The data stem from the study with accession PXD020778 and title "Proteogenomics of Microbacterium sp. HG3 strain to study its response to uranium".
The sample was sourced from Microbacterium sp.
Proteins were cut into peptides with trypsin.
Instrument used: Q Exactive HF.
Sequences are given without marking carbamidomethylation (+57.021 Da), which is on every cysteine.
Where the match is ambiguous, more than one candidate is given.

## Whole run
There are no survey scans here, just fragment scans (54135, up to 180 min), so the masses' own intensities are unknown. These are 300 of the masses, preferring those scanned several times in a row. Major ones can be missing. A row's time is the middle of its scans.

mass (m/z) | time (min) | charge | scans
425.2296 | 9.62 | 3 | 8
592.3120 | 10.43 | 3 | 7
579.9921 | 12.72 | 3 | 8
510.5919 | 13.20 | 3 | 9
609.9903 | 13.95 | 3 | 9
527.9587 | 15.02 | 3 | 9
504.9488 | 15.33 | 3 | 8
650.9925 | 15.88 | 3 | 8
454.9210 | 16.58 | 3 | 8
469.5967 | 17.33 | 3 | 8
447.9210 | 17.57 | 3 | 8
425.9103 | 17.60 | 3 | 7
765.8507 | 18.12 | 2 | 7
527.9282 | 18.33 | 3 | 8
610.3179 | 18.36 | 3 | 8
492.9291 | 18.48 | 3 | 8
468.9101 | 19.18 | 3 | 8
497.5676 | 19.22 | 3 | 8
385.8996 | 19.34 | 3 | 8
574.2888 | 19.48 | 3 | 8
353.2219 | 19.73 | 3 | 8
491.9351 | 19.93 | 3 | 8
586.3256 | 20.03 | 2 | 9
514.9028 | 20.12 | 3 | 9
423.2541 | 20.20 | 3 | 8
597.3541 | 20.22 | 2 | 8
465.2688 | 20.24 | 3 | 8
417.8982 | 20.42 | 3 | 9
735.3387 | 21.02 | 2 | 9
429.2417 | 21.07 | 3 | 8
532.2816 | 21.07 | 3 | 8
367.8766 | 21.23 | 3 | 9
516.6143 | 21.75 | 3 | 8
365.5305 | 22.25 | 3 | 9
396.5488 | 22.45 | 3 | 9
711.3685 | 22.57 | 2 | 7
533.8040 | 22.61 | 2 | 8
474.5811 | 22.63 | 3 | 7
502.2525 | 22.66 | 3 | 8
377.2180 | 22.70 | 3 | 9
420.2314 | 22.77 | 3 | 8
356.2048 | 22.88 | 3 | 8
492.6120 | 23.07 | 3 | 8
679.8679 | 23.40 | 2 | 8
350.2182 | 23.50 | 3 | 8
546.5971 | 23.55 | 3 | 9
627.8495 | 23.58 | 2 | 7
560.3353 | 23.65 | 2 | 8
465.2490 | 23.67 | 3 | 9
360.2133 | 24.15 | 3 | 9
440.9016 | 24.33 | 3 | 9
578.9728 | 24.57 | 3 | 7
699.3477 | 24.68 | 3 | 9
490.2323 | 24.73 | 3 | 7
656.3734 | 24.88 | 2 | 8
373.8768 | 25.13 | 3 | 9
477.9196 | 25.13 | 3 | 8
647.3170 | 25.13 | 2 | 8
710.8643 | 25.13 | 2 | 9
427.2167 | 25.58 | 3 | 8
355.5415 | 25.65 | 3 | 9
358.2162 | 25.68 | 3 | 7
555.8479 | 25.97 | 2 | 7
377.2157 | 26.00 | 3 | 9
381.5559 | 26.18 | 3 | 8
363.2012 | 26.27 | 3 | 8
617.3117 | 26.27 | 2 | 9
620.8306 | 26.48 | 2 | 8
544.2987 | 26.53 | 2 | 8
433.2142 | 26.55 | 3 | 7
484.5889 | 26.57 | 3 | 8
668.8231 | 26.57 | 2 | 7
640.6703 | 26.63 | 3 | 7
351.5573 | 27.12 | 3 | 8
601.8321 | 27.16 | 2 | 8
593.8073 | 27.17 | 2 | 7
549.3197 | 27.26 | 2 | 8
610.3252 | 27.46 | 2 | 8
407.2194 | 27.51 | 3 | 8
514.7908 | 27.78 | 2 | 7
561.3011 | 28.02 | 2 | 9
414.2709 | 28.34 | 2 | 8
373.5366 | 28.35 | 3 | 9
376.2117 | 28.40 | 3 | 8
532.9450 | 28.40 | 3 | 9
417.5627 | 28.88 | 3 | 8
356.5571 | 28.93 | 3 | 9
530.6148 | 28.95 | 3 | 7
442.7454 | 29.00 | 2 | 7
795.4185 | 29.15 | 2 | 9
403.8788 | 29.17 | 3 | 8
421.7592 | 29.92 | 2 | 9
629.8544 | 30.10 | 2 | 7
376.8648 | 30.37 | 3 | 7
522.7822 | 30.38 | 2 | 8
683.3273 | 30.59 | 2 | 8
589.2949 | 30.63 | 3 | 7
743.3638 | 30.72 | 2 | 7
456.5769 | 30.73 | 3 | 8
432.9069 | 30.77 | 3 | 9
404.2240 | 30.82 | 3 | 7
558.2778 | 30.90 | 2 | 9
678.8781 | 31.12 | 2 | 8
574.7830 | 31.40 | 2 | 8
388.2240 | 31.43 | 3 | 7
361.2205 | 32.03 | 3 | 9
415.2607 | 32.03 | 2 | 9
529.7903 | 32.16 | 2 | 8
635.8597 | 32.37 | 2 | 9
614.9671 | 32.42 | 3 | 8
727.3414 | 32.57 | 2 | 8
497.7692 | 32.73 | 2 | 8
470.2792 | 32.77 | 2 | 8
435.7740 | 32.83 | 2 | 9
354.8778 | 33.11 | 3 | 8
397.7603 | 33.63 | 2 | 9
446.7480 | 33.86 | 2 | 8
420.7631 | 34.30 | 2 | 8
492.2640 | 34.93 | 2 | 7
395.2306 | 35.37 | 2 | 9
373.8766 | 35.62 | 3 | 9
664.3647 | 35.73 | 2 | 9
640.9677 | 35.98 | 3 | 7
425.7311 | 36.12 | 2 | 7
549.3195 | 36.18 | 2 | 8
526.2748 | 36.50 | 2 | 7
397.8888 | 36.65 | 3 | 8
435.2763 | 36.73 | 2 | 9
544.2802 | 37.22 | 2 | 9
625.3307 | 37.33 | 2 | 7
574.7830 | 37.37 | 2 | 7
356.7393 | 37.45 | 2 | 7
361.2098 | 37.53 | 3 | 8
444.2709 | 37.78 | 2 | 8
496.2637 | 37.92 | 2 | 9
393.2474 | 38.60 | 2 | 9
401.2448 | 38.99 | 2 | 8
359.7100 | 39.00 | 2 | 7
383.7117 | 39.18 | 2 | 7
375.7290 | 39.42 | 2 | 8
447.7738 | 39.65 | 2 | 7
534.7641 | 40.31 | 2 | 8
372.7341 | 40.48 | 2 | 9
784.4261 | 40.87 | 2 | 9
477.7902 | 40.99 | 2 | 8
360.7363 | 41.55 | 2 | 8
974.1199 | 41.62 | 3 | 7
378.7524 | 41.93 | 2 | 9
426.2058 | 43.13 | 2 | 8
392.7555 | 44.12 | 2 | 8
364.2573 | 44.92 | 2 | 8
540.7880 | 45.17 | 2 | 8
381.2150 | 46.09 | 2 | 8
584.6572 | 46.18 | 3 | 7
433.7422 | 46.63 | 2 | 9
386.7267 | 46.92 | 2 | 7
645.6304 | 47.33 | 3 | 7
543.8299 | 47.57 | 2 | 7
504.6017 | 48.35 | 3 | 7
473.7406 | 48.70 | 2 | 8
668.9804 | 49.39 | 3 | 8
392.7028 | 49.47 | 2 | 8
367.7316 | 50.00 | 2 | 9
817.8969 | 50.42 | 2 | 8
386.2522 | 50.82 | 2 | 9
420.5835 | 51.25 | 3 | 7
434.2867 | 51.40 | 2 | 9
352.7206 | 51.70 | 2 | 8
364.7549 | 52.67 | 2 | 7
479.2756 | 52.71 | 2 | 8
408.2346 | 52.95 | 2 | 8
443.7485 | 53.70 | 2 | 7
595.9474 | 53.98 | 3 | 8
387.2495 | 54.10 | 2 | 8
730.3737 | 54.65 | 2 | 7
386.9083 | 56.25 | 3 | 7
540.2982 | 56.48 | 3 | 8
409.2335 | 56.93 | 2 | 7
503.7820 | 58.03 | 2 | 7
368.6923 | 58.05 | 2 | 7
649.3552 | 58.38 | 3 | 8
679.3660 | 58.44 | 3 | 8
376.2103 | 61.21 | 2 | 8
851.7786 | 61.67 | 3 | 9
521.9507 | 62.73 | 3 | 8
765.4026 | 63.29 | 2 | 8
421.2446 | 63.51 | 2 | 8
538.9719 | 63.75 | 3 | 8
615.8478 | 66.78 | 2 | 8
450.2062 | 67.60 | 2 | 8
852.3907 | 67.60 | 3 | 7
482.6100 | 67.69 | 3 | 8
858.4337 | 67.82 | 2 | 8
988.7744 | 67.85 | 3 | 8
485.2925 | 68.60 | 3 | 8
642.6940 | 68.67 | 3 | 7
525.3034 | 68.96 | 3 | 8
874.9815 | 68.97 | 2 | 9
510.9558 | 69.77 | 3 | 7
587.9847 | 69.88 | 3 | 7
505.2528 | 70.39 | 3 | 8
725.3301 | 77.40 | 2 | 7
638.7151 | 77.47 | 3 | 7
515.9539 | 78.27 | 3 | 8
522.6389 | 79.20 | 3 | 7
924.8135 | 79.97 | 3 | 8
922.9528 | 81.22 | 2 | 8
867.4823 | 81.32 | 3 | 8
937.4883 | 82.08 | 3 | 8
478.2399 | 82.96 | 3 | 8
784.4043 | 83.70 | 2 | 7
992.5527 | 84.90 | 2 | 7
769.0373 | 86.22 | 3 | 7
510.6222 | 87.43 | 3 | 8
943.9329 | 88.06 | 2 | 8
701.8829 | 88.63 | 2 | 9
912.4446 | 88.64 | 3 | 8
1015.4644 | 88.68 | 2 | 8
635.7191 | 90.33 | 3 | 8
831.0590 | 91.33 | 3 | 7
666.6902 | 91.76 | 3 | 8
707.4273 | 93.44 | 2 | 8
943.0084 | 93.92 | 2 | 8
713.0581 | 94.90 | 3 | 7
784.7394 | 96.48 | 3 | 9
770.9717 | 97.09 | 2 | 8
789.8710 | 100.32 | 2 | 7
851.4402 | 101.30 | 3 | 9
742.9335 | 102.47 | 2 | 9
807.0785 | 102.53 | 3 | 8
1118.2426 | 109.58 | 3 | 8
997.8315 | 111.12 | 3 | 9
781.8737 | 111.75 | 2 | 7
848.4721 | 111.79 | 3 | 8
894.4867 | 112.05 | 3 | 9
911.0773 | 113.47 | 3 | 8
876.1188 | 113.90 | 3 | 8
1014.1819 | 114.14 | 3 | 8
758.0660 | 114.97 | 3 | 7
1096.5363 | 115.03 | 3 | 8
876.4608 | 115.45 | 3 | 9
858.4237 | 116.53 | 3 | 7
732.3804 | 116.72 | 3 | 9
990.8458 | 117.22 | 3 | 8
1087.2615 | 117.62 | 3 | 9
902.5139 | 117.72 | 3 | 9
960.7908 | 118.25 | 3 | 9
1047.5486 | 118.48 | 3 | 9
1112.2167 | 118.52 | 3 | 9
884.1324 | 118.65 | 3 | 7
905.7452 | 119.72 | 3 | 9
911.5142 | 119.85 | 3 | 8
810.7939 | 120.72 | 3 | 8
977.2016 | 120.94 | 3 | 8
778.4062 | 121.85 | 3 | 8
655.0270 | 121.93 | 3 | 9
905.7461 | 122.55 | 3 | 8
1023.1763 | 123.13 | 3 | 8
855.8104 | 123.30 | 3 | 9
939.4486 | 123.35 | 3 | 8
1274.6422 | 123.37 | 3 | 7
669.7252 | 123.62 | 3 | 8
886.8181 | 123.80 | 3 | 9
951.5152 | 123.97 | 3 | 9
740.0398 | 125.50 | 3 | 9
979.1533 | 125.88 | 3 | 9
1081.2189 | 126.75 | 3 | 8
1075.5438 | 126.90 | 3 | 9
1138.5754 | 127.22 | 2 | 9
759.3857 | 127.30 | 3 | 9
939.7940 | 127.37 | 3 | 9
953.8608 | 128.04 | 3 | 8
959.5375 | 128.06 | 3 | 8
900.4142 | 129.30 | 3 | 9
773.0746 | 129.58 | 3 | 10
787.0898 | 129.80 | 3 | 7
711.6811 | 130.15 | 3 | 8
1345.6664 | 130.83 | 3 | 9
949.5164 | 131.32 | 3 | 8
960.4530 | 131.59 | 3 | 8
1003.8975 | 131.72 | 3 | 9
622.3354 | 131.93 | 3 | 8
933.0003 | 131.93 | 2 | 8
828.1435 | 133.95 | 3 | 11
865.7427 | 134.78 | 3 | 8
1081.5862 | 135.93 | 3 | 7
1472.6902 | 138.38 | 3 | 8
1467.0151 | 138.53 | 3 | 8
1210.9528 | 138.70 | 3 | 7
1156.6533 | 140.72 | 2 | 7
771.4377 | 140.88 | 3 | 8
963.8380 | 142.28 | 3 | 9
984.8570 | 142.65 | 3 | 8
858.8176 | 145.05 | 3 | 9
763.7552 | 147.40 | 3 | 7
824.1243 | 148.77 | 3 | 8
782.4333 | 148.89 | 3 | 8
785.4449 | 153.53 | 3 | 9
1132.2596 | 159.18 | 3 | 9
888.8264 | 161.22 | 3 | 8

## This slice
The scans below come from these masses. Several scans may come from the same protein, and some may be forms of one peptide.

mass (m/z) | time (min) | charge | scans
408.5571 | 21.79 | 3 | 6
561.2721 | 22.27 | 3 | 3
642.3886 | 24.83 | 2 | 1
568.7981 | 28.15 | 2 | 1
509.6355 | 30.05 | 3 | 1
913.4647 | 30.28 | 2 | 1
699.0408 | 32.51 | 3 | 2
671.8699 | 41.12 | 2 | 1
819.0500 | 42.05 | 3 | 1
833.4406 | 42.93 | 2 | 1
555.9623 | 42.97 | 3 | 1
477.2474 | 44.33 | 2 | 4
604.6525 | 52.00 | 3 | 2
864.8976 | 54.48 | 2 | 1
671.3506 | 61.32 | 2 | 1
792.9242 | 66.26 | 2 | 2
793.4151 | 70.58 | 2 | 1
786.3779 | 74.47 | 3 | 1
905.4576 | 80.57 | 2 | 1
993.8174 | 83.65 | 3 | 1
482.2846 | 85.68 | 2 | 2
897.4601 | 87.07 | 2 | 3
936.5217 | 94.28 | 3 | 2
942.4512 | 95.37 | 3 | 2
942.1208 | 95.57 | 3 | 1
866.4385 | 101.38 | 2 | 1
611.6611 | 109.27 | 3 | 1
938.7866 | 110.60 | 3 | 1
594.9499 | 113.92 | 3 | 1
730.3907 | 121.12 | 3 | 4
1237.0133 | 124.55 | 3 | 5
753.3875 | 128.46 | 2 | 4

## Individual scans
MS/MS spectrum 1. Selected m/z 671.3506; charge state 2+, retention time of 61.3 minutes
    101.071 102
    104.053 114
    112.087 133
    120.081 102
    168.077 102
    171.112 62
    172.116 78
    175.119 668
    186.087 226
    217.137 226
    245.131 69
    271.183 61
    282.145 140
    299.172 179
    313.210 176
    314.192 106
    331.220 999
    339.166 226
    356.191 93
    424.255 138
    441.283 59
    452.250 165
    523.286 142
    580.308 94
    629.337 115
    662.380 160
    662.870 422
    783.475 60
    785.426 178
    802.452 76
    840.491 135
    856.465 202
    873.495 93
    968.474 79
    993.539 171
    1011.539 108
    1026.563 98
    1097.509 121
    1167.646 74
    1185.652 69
ID: MNQQGPLADVLR
Confidence in the match: 90%
Marked peaks:
* 101.071 = immonium Q
* 104.053 = immonium M
* 112.087 = immonium R-NH3
* 175.119 = y1
* 783.475 = y7
* 840.491 = y8

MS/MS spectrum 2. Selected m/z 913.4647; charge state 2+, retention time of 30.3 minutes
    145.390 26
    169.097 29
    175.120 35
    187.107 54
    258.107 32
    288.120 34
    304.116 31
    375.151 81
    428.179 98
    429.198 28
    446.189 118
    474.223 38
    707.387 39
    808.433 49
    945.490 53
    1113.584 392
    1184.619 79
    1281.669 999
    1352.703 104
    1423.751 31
ID: VSTDAAPAPAHTFSQGIR
Confidence in the match: 99%
Marked peaks:
* 169.097 = b2-H2O
* 175.120 = y1
* 187.107 = b2
* 258.107 = int(DAA)
* 288.120 = int(TDA)
* 304.116 = int(STD)
* 375.151 = int(STDA)
* 474.223 = b5
* 707.387 = y6
* 808.433 = y7
* 945.490 = y8
* 1113.584 = y10
* 1184.619 = y11
* 1281.669 = y12
* 1352.703 = y13
* 1423.751 = y14

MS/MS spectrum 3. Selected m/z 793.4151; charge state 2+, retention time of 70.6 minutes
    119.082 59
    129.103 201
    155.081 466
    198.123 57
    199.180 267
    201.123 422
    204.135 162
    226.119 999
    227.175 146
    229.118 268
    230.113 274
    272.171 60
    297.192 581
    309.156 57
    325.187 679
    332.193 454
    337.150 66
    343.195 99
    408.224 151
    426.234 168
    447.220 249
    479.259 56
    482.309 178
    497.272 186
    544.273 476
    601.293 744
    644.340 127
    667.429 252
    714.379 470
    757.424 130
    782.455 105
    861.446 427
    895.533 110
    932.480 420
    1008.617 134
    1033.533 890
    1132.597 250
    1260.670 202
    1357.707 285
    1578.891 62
ID: VEPGAVTAFLGPN(+0.98)GAGK
Confidence in the match: 99%
Marked peaks:
* 129.103 = y1-H2O
* 155.081 = int(PG)
* 201.123 = a2
* 204.135 = y2
* 226.119 = int(PGA)
* 229.118 = b2
* 325.187 = int(PGAV)
* 332.193 = y4
* 343.195 = int(AVTA)
* 426.234 = int(PGAVT)
* 447.220 = y5
* 497.272 = int(PGAVTA)
* 544.273 = y6
* 601.293 = y7
* 714.379 = y8
* 861.446 = y9
* 932.480 = y10
* 1033.533 = y11
* 1132.597 = y12
* 1260.670 = y14
* 1357.707 = y15

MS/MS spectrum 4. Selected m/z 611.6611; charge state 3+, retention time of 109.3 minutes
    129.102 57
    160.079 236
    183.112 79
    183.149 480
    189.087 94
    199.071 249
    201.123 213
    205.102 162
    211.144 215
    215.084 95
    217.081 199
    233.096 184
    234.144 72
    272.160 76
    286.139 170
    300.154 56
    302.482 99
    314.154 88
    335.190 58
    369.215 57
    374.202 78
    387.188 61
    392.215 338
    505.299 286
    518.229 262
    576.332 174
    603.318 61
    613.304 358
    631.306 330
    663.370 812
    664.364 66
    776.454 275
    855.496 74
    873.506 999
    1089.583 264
ID: MTVADIISEPLSAIGTSK
Confidence in the match: 99%
Marked peaks:
* 129.102 = y1-H2O
* 183.112 = int(TV-H2O)
* 183.149 = int(PL-CO)
* 189.087 = int(TS)
* 199.071 = int(SE-H2O)
* 201.123 = int(TV)
* 205.102 = a2
* 211.144 = int(PL)
* 215.084 = b2-H2O
* 217.081 = int(SE)
* 233.096 = b2
* 234.144 = y2
* 272.160 = int(TVA)
* 286.139 = int(VAD)
* 300.154 = int(ADI)
* 314.154 = b3-H2O
* 335.190 = y3
* 369.215 = int(PLSA)
* 374.202 = y4-H2O
* 387.188 = int(TVAD)
* 392.215 = y4
* 505.299 = y5
* 518.229 = b5
* 576.332 = y6
* 603.318 = a6
* 613.304 = b6-H2O
* 631.306 = b6
* 663.370 = y7
* 776.454 = y8
* 855.496 = y9-H2O
* 873.506 = y9
* 1089.583 = y11

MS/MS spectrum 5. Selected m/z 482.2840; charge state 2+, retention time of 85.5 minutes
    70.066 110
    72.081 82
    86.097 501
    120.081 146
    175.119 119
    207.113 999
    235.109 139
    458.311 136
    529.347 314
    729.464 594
ID: SFSLAGLLR
Confidence in the match: 99%
Marked peaks:
* 86.097 = immonium L/I
* 120.081 = immonium F
* 175.119 = y1
* 207.113 = a2
* 235.109 = b2
* 458.311 = y4
* 529.347 = y5
* 729.464 = y7

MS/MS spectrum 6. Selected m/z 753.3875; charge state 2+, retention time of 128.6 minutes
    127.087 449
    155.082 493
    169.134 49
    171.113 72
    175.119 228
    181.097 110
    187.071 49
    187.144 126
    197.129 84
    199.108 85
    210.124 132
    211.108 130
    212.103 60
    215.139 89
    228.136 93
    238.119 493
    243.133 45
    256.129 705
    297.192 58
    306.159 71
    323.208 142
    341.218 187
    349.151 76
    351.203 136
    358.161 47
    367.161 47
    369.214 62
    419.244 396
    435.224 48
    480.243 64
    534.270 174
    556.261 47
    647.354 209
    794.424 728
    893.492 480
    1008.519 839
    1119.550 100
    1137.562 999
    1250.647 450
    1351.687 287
ID: GPTLEDVFIDLMR
Confidence in the match: 99%
Marked peaks:
* 127.087 = a2
* 155.082 = b2
* 171.113 = int(PT-CO)
* 175.119 = y1
* 181.097 = int(PT-H2O)
* 187.144 = int(TL-CO)
* 197.129 = int(TL-H2O)
* 199.108 = int(PT)
* 215.139 = int(TL)
* 228.136 = a3
* 238.119 = b3-H2O
* 243.133 = int(LE)
* 256.129 = b3
* 306.159 = y2
* 341.218 = a4
* 351.203 = b4-H2O
* 358.161 = int(LED)
* 369.214 = b4
* 419.244 = y3
* 480.243 = b5-H2O
* 534.270 = y4
* 556.261 = int(PTLED)
* 647.354 = y5
* 794.424 = y6
* 893.492 = y7
* 1008.519 = y8
* 1119.550 = y9-H2O
* 1137.562 = y9
* 1250.647 = y10
* 1351.687 = y11

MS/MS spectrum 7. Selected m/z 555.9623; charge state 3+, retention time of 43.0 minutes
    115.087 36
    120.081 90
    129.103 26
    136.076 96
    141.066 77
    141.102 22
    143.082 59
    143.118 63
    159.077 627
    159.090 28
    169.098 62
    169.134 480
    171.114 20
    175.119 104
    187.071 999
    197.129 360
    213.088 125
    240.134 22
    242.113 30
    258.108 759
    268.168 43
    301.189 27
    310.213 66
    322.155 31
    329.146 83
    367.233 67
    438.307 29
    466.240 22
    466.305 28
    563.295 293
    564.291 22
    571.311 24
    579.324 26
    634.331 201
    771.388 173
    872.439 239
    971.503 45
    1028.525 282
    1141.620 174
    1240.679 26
ID: DAAAPVLGVTHAPYQR
Confidence in the match: 99%
Marked peaks:
* 115.087 = int(AA-CO)
* 136.076 = immonium Y
* 141.102 = int(AP-CO)
* 143.082 = int(AA)
* 143.118 = int(LG-CO)
* 159.077 = a2
* 169.098 = int(AP)
* 169.134 = int(PV-CO)
* 171.114 = int(LG)
* 175.119 = y1
* 187.071 = b2
* 197.129 = int(PV)
* 240.134 = int(AAP)
* 258.108 = b3
* 310.213 = int(PVL)
* 329.146 = b4
* 367.233 = int(PVLG)
* 466.240 = y3
* 466.305 = int(PVLGV)
* 563.295 = y4
* 571.311 = y10 2+
* 634.331 = y5
* 771.388 = y6
* 872.439 = y7
* 971.503 = y8
* 1028.525 = y9
* 1141.620 = y10
* 1240.679 = y11

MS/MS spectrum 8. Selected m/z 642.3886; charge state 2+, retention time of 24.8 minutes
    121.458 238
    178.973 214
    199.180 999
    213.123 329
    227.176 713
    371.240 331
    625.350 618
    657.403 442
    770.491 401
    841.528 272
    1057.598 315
ID: ILESALTGKPVR
Confidence in the match: 45%
Other contenders: ILESAITGKPVR, 45%
I/L variants: identical fragment masses.
Marked peaks, assuming the first:
* 199.180 = a2
* 227.176 = b2
* 371.240 = y3
* 657.403 = y6
* 770.491 = y7
* 841.528 = y8
* 1057.598 = y10

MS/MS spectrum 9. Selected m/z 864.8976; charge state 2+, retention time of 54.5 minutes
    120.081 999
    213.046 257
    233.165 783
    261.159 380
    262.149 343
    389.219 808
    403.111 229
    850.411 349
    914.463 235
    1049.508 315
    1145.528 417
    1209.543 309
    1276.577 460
ID: FLQMCAQDNM(+15.99)IVSR
Confidence in the match: 90%
Marked peaks:
* 120.081 = immonium F
* 233.165 = a2
* 261.159 = b2
* 262.149 = y2
* 389.219 = b3
* 850.411 = y7
* 1049.508 = y9
* 1209.543 = y10
* 1276.577 = y11-CH4SO

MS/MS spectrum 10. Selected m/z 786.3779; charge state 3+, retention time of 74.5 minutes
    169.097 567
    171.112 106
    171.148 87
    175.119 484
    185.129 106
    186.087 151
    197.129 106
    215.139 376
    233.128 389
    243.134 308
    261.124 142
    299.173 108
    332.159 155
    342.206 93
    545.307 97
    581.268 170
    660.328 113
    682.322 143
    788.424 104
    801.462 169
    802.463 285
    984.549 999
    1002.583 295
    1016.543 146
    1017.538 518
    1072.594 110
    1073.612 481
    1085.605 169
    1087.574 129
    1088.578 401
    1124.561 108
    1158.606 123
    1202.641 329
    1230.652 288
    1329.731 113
ID: APYFDGMTM(+15.99)ELTPVKDIEGAR
Confidence in the match: 50%
Other contenders: APYFDGM(+15.99)TMELTPVKDIEGAR, 40%
Too few site-determining ions to place the modification firmly.
Marked peaks, assuming the first:
* 169.097 = b2
* 175.119 = y1
* 332.159 = b3
* 545.307 = y5
* 660.328 = y6
* 788.424 = y7
* 984.549 = y9
* 1085.605 = y10

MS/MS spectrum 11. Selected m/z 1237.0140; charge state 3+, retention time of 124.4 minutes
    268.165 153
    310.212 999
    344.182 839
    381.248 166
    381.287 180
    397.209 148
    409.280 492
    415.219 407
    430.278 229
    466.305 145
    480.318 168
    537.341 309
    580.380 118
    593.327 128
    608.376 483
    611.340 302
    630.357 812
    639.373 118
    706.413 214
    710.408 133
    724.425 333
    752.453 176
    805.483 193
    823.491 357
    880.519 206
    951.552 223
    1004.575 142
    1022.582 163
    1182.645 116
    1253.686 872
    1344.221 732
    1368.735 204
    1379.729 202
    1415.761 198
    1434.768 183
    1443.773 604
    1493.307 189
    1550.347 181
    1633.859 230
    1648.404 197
ID: TELAPVLVGAAPLSPADVVAVVRDDAPVQLDAEALAR
Confidence in the match: 90%
Marked peaks:
* 268.165 = int(APV)
* 310.212 = int(PVL)
* 344.182 = b3
* 381.248 = int(LAPV)
* 397.209 = b4-H2O
* 409.280 = int(PVLV)
* 415.219 = b4
* 430.278 = y4
* 466.305 = int(PVLVG)
* 537.341 = int(PVLVGA)
* 593.327 = b6-H2O
* 611.340 = b6
* 630.357 = y6
* 706.413 = b7-H2O
* 724.425 = b7
* 805.483 = b8-H2O
* 823.491 = b8
* 880.519 = b9
* 951.552 = b10
* 1004.575 = b11-H2O
* 1022.582 = b11
* 1182.645 = y11
* 1253.686 = y12
* 1344.221 = y26 2+
* 1379.729 = y27 2+
* 1434.768 = y29-H2O 2+
* 1443.773 = y29 2+
* 1493.307 = y30 2+

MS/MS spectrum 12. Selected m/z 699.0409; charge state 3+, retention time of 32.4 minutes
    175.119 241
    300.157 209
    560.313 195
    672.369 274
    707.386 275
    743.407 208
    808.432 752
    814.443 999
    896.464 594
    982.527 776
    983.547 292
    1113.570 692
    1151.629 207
Compared with scan 2, this peptide measures about 269.19 Da heavier. The peaks in common include scan 2's y1, y6, y7 and y10. Shifted by that mass: scan 2's b5 to 743.407 (b7 here).
ID: IRVSTDAAPAPAHTFSQGIR
Confidence in the match: 90%
Marked peaks:
* 175.119 = y1
* 560.313 = y5
* 672.369 = b6
* 707.386 = y6
* 743.407 = b7
* 808.432 = y7
* 814.443 = b8
* 982.527 = b10
* 1113.570 = y10

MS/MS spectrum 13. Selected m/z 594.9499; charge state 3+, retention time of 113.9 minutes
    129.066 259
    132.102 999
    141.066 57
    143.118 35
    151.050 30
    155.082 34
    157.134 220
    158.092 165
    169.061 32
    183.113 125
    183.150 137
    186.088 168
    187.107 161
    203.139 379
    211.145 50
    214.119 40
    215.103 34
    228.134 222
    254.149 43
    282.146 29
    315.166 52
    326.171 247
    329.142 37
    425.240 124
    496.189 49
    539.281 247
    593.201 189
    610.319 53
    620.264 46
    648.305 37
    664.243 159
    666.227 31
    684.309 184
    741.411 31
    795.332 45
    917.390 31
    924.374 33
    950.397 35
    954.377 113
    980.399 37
ID: unknown

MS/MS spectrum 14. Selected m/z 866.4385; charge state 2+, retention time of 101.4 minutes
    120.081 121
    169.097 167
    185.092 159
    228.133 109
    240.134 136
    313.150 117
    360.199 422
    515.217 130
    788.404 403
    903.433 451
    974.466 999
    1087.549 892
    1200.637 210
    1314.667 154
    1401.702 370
ID: TTQSNLLADWLEGAGR
Confidence in the match: 99%
Marked peaks:
* 185.092 = b2-H2O
* 228.133 = int(NL)
* 313.150 = b3-H2O
* 360.199 = y4
* 788.404 = y7
* 903.433 = y8
* 974.466 = y9
* 1087.549 = y10
* 1200.637 = y11
* 1314.667 = y12
* 1401.702 = y13

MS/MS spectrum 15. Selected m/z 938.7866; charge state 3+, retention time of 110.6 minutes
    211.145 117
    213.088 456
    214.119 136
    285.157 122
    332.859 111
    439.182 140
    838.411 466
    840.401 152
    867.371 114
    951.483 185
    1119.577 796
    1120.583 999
ID: GEPDPESWEALAGAVNAPALGETFSAAR picked at isotope +1
Confidence in the match: 60%
Marked peaks:
* 285.157 = int(AVN)
* 439.182 = int(EPDP)
* 838.411 = y8
* 951.483 = y9
* 1119.577 = y11
* 1120.583 = y11 iso1

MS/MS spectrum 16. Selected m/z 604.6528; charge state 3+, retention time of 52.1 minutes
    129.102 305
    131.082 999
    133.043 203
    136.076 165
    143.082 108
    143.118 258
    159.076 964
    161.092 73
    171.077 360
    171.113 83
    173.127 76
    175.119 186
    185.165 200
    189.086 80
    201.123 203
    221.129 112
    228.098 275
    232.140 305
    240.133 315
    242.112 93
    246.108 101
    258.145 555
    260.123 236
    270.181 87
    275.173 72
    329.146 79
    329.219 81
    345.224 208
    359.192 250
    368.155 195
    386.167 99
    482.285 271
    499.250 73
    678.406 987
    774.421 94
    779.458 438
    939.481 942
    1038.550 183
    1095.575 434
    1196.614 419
ID: SATSGLVTGVCTPVHLGR
Confidence in the match: 99%
Marked peaks:
* 131.082 = a2
* 133.043 = immonium C(cam)
* 143.118 = int(GL-CO)
* 159.076 = b2
* 161.092 = int(TS-CO)
* 171.077 = int(TS-H2O)
* 171.113 = int(GL)
* 173.127 = int(VT-CO)
* 175.119 = y1
* 189.086 = int(TS)
* 201.123 = int(VT)
* 228.098 = int(TSG-H2O)
* 232.140 = y2
* 240.133 = int(SGL-H2O)
* 242.112 = b3-H2O
* 246.108 = int(TSG)
* 258.145 = int(SGL)
* 260.123 = b3
* 270.181 = int(GLV)
* 329.146 = b4-H2O
* 345.224 = y3
* 359.192 = int(TSGL)
* 386.167 = b5-H2O
* 482.285 = y4
* 499.250 = b6-H2O
* 678.406 = y6
* 779.458 = y7
* 939.481 = y8
* 1038.550 = y9
* 1095.575 = y10
* 1196.614 = y11

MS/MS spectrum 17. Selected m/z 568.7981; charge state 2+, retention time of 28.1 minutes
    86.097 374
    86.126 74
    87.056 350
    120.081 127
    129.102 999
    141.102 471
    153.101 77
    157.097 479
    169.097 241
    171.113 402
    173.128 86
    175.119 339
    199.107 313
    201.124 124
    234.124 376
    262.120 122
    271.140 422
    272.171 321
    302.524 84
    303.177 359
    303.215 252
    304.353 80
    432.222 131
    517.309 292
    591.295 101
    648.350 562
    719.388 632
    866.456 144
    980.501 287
ID: GVNFAMVDRK
Confidence in the match: 99%
Marked peaks:
* 87.056 = immonium N
* 120.081 = immonium F
* 129.102 = a2
* 157.097 = b2
* 234.124 = int(NF-CO)
* 262.120 = int(NF)
* 271.140 = b3
* 303.215 = y2
* 432.222 = int(VNFA)
* 517.309 = y4
* 648.350 = y5
* 719.388 = y6
* 866.456 = y7
* 980.501 = y8

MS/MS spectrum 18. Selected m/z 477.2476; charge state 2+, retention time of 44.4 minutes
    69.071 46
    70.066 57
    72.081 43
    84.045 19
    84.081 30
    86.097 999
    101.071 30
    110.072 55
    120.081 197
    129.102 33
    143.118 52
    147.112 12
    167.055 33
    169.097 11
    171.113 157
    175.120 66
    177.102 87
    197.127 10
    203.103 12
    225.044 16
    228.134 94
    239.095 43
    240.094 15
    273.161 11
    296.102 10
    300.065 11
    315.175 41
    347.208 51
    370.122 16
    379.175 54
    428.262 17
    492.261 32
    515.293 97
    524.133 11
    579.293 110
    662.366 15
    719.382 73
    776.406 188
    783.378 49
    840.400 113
ID: IGGFSLGM(+15.99)R
Confidence in the match: 99%
Marked peaks:
* 86.097 = immonium L/I
* 120.081 = immonium F
* 143.118 = a2
* 171.113 = b2
* 175.120 = y1
* 228.134 = b3
* 315.175 = y3-CH4SO
* 379.175 = y3
* 428.262 = y4-CH4SO
* 492.261 = y4
* 515.293 = y5-CH4SO
* 579.293 = y5
* 662.366 = y6-CH4SO
* 719.382 = y7-CH4SO
* 776.406 = y8-CH4SO
* 783.378 = y7
* 840.400 = y8

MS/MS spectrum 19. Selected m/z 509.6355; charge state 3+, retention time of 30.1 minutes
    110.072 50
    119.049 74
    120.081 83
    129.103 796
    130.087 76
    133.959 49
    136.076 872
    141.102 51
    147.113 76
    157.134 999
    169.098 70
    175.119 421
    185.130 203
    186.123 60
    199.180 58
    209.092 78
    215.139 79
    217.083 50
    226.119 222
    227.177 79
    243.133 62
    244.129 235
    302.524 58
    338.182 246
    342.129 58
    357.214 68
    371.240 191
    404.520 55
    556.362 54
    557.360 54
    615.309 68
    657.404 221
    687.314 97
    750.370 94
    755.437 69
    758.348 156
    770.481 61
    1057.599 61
ID: DKILESALTGKPVR
Confidence in the match: 50%
Other contenders: DKILESAITGKPVR, 50%
I/L variants: identical fragment masses.
Marked peaks, assuming the first:
* 175.119 = y1
* 186.123 = y3 2+
* 226.119 = b2-H2O
* 244.129 = b2
* 357.214 = b3
* 371.240 = y3
* 556.362 = y5
* 657.404 = y6
* 770.481 = y7
* 1057.599 = y10

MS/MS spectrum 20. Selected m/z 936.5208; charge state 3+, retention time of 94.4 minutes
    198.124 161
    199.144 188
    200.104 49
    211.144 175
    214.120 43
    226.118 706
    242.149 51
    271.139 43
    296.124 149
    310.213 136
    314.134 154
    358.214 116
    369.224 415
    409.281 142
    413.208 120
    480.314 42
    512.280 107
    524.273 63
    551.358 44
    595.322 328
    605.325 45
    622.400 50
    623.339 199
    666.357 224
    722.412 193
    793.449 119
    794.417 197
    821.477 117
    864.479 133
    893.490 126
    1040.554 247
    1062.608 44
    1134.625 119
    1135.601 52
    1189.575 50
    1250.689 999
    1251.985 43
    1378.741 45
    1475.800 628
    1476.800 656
ID: VVPSEPLVVAAAAQPQPIFVQAPEPPR
Confidence in the match: 99%
Marked peaks:
* 198.124 = int(QP-CO)
* 199.144 = b2
* 200.104 = int(AQ)
* 211.144 = int(PL)
* 214.120 = int(AAA)
* 226.118 = int(QP)
* 242.149 = int(VAA)
* 271.139 = int(AAQ)
* 296.124 = int(PSE-H2O)
* 310.213 = int(PLV)
* 314.134 = int(PSE)
* 358.214 = int(PIF)
* 369.224 = y3
* 409.281 = int(PLVV)
* 524.273 = int(PSEPL)
* 551.358 = int(PLVVAA)
* 595.322 = y5
* 623.339 = int(PSEPLV)
* 666.357 = y6
* 722.412 = b7
* 794.417 = y7
* 821.477 = b8
* 893.490 = y8
* 1040.554 = y9
* 1250.689 = y11
* 1378.741 = y12
* 1475.800 = y13
* 1476.800 = y13 iso1

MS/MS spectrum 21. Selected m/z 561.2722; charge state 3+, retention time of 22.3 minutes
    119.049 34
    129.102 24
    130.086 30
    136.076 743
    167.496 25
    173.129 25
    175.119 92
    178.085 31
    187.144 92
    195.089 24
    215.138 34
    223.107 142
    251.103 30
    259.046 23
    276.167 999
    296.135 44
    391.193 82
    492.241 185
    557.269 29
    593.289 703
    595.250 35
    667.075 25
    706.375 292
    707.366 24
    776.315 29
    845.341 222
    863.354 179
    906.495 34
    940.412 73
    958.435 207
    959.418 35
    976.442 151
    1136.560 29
ID: YSTGHTESIITTDTR
Confidence in the match: 99%
Marked peaks:
* 136.076 = immonium Y
* 175.119 = y1
* 187.144 = int(IT-CO)
* 195.089 = int(GH)
* 215.138 = int(IT)
* 223.107 = a2
* 251.103 = b2
* 276.167 = y2
* 296.135 = int(TGH)
* 391.193 = y3
* 492.241 = y4
* 593.289 = y5
* 706.375 = y6
* 776.315 = b7
* 845.341 = b8-H2O
* 863.354 = b8
* 906.495 = y8
* 958.435 = b9-H2O
* 976.442 = b9

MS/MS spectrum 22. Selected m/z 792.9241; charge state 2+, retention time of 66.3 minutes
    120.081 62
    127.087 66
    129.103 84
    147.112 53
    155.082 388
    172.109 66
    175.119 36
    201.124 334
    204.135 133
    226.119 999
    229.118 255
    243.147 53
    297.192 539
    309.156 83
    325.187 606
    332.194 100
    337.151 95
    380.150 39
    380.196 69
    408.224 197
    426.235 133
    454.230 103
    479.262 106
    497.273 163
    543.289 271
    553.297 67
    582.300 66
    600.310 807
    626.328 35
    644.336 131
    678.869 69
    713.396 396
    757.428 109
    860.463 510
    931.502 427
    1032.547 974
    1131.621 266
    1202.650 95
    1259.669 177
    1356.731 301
Relative to scan 3, the neutral mass is about 0.98 Da lighter. Recurring here: scan 3's b2, y2 and y4. Shifted by that mass: scan 3's y6 to 543.289, y7 to 600.310, y8 to 713.396, y9 to 860.463, y10 to 931.502.
ID: VEPGAVTAFLGPNGAGK
Confidence in the match: 99%
Marked peaks:
* 120.081 = immonium F
* 127.087 = int(PG-CO)
* 129.103 = y1-H2O
* 147.112 = y1
* 155.082 = int(PG)
* 201.124 = a2
* 204.135 = y2
* 226.119 = int(PGA)
* 229.118 = b2
* 325.187 = int(PGAV)
* 332.194 = y4
* 426.235 = a5
* 454.230 = b5
* 497.273 = int(PGAVTA)
* 543.289 = y6
* 553.297 = b6
* 600.310 = y7
* 678.869 = y15 2+
* 713.396 = y8
* 860.463 = y9
* 931.502 = y10
* 1032.547 = y11
* 1131.621 = y12
* 1202.650 = y13
* 1259.669 = y14
* 1356.731 = y15

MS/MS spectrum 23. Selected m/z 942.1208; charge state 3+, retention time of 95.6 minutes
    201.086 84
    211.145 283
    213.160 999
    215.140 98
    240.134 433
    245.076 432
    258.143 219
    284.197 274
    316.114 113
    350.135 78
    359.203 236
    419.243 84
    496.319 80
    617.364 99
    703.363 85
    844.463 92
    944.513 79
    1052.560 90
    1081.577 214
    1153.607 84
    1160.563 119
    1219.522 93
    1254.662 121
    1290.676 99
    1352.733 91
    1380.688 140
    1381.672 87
ID: EDFPIMNDAYGAFVTAHTTNGVLPSR picked at isotope +1
Confidence in the match: 60%
Marked peaks:
* 245.076 = b2
* 350.135 = int(DAY)
* 359.203 = y3
* 944.513 = y9
* 1081.577 = y10
* 1352.733 = y13

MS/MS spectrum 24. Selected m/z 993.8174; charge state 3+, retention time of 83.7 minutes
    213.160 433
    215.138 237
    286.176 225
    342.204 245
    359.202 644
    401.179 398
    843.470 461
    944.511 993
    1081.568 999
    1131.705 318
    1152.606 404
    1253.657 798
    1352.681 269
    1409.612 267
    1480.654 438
ID: REDFPIMNDAYGAFVTAHTTNGVLPSR
Confidence in the match: 90%
Marked peaks:
* 213.160 = int(VL)
* 286.176 = y5 2+
* 359.202 = y3
* 401.179 = b3
* 843.470 = y8
* 944.511 = y9
* 1081.568 = y10
* 1152.606 = y11
* 1253.657 = y12
* 1409.612 = b12
* 1480.654 = b13

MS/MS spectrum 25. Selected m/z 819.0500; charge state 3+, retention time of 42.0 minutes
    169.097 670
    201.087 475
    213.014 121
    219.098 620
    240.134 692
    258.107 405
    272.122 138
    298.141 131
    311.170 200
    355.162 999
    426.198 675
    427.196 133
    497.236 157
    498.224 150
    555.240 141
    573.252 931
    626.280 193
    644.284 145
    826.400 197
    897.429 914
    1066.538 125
ID: no reliable match

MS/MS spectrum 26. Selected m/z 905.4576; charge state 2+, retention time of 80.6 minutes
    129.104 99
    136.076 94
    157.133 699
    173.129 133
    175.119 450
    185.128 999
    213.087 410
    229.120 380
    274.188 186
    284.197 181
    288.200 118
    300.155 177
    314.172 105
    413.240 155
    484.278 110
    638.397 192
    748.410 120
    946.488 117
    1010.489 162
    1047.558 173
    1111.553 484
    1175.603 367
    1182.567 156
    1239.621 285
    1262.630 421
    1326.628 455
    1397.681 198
ID: AIVEASGATFDDVVM(+15.99)LR
Confidence in the match: 99%
Marked peaks:
* 157.133 = a2
* 175.119 = y1
* 185.128 = b2
* 229.120 = int(VE)
* 284.197 = b3
* 288.200 = y2
* 300.155 = int(VEA)
* 314.172 = int(DVV)
* 413.240 = b4
* 484.278 = b5
* 748.410 = y6
* 1010.489 = y8
* 1111.553 = y9
* 1175.603 = y11-CH4SO
* 1182.567 = y10
* 1239.621 = y11
* 1326.628 = y12
* 1397.681 = y13

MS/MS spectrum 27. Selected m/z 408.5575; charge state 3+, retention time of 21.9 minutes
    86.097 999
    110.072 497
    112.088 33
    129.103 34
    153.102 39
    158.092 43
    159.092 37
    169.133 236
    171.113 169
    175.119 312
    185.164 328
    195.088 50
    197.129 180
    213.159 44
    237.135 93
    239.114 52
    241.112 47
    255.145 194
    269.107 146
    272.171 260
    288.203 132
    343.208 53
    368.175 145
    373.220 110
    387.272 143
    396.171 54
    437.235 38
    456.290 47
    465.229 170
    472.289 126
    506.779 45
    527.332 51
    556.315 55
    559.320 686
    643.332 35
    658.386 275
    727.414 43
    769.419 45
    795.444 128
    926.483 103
ID: TPVMHVSVTPR
Confidence in the match: 99%
Marked peaks:
* 110.072 = immonium H
* 112.088 = immonium R-NH3
* 158.092 = y1-NH3
* 169.133 = int(PV-CO)
* 171.113 = a2
* 175.119 = y1
* 197.129 = int(PV)
* 237.135 = int(HV)
* 241.112 = int(MH-CO)
* 255.145 = y2-NH3
* 269.107 = int(MH)
* 272.171 = y2
* 368.175 = int(VMH)
* 373.220 = y3
* 465.229 = int(PVMH)
* 472.289 = y4
* 559.320 = y5
* 658.386 = y6
* 795.444 = y7
* 926.483 = y8
Probably co-isolated: LVERAEALAPR (3+), giving b2 213.159, y3 343.208, y4 456.290, y5 527.332, b7 769.419

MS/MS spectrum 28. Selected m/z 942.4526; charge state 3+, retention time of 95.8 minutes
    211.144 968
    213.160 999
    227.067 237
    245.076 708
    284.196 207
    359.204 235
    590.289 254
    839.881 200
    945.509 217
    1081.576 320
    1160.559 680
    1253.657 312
ID: EDFPIMNDAYGAFVTAHTTNGVLPSR picked at isotope +2
Confidence in the match: 50%
Other contenders: EDFPIMN(+0.98)DAYGAFVTAHTTNGVLPSR picked at isotope +1, 5%
Deamidation and a 13C precursor both add about 1 Da.
Marked peaks, assuming the first:
* 227.067 = b2-H2O
* 245.076 = b2
* 359.204 = y3
* 1081.576 = y10
* 1253.657 = y12

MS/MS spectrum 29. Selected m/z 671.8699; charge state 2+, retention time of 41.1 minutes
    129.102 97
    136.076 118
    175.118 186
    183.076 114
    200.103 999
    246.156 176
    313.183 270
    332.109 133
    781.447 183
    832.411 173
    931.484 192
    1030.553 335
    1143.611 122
ID: AQIVVIQTEDAR
Confidence in the match: 99%
Marked peaks:
* 175.118 = y1
* 183.076 = b2-NH3
* 200.103 = b2
* 246.156 = y2
* 313.183 = b3
* 832.411 = y7
* 931.484 = y8
* 1030.553 = y9

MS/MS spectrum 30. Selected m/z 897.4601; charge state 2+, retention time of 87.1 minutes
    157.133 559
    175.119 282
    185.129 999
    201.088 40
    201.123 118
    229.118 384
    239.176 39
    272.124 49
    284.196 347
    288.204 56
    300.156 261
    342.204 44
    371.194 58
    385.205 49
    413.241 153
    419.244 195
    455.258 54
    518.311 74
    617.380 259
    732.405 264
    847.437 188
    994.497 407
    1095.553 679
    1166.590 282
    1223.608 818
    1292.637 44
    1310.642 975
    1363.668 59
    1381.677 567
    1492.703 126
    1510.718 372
Compared with scan 26, this peptide measures about 15.99 Da lighter. Shared peaks include that scan's b2, b3, b4, y1 and y2. Moved by the same mass: that scan's y6 to 732.405, y8 to 994.497, y9 to 1095.553, y10 to 1166.590, y11 to 1223.608.
ID: AIVEASGATFDDVVMLR
Confidence in the match: 99%
Marked peaks:
* 157.133 = a2
* 175.119 = y1
* 185.129 = b2
* 201.088 = int(EA)
* 201.123 = int(VE-CO)
* 229.118 = int(VE)
* 284.196 = b3
* 288.204 = y2
* 300.156 = int(VEA)
* 342.204 = int(IVE)
* 413.241 = b4
* 419.244 = y3
* 518.311 = y4
* 617.380 = y5
* 732.405 = y6
* 847.437 = y7
* 994.497 = y8
* 1095.553 = y9
* 1166.590 = y10
* 1223.608 = y11
* 1292.637 = y12-H2O
* 1310.642 = y12
* 1363.668 = y13-H2O
* 1381.677 = y13
* 1492.703 = y14-H2O
* 1510.718 = y14

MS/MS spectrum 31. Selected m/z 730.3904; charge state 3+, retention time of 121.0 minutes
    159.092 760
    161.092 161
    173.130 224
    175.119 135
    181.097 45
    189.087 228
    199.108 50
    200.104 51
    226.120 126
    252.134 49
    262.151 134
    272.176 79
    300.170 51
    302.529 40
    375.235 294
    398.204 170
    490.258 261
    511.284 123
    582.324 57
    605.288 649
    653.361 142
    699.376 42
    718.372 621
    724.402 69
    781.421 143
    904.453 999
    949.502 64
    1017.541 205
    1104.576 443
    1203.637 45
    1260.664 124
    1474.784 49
ID: no confident match

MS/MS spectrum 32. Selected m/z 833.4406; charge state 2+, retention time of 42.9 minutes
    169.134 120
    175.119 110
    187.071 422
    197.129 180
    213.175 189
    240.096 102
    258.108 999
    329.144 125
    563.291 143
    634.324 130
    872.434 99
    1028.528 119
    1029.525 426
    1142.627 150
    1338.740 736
Same neutral mass as scan 7, in a different charge state and at about the same time. Shared peaks include that scan's b2, b3, b4, y1, y4, y5, y7 and y9.
ID: DAAAPVLGVTHAPYQR
Confidence in the match: 99%
Marked peaks:
* 169.134 = int(PV-CO)
* 175.119 = y1
* 187.071 = b2
* 197.129 = int(PV)
* 240.096 = b3-H2O
* 258.108 = b3
* 329.144 = b4
* 563.291 = y4
* 634.324 = y5
* 872.434 = y7
* 1028.528 = y9

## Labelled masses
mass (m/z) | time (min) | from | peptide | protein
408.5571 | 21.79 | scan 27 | TPVMHVSVTPR | -
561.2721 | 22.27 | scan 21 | YSTGHTESIITTDTR | -
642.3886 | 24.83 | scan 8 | ILESALTGKPVR (I or L uncertain) | DUF3039 domain-containing protein (A0A147ETE1)
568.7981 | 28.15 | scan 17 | GVNFAMVDRK | -
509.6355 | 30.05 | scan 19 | DKILESALTGKPVR (I or L uncertain) | DUF3039 domain-containing protein (A0A147ETE1)
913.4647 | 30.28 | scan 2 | VSTDAAPAPAHTFSQGIR | RidA family protein (A0ACD4B9K1)
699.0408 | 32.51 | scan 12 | IRVSTDAAPAPAHTFSQGIR | RidA family protein (A0ACD4B9K1)
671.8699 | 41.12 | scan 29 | AQIVVIQTEDAR | -
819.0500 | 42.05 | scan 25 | no label | -
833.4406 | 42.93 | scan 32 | DAAAPVLGVTHAPYQR | -
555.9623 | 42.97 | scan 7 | DAAAPVLGVTHAPYQR | -
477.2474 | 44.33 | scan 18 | IGGFSLGM(+15.99)R | ATP-binding cassette domain-containing protein (A0AAJ6AMQ3)
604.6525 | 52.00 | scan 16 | SATSGLVTGVCTPVHLGR | -
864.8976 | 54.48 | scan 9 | FLQMCAQDNM(+15.99)IVSR | -
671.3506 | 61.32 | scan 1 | MNQQGPLADVLR | -
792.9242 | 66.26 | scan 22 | VEPGAVTAFLGPNGAGK | ATP-binding cassette domain-containing protein (A0AAJ6AMQ3)
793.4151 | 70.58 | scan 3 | VEPGAVTAFLGPN(+0.98)GAGK | ATP-binding cassette domain-containing protein (A0AAJ6AMQ3)
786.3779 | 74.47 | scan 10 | APYFDGMTM(+15.99)ELTPVKDIEGAR (site uncertain) | -
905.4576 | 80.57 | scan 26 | AIVEASGATFDDVVM(+15.99)LR | RidA family protein (A0ACD4B9K1)
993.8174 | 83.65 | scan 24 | REDFPIMNDAYGAFVTAHTTNGVLPSR | RidA family protein (A0ACD4B9K1)
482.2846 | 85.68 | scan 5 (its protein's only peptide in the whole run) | SFSLAGLLR | Uncharacterized protein (A0ACD4B9C1) (rests on one peptide)
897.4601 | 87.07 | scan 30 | AIVEASGATFDDVVMLR | RidA family protein (A0ACD4B9K1)
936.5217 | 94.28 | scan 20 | VVPSEPLVVAAAAQPQPIFVQAPEPPR | -
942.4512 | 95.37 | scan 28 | EDFPIMNDAYGAFVTAHTTNGVLPSR picked at isotope +2 (uncertain) | RidA family protein (A0ACD4B9K1), if the peptide is right
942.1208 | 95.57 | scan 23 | EDFPIMNDAYGAFVTAHTTNGVLPSR picked at isotope +1 (uncertain) | RidA family protein (A0ACD4B9K1), if the peptide is right
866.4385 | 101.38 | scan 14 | TTQSNLLADWLEGAGR | -
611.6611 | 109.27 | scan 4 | MTVADIISEPLSAIGTSK | -
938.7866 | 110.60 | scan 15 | GEPDPESWEALAGAVNAPALGETFSAAR picked at isotope +1 (uncertain) | -
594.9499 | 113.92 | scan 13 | no label | -
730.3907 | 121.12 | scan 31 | no label | -
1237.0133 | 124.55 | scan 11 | TELAPVLVGAAPLSPADVVAVVRDDAPVQLDAEALAR | -
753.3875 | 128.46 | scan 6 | GPTLEDVFIDLMR | ATP-binding cassette domain-containing protein (A0AAJ6AMQ3)

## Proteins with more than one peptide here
- Scans 2, 12, 24, 26 and 30: 4 peptides of RidA family protein (NMQ05_05565, A0ACD4B9K1, Microbacterium maritypicum). These scans cover residues 5-24, 63-79 and 85-111 of its 134 residues. Scans 23 and 28 may belong here too.
- Scans 3, 6, 18 and 22: 3 peptides of ATP-binding cassette domain-containing protein (PWF71_15430, A0AAJ6AMQ3, Microbacterium maritypicum). These scans cover residues 29-45, 130-138 and 283-295 of its 666 residues.
- Scans 8 and 19: 2 peptides of DUF3039 domain-containing protein (NS220_15740, A0A147ETE1, Microbacterium testaceum). These scans cover residues 44-57 of its 88 residues.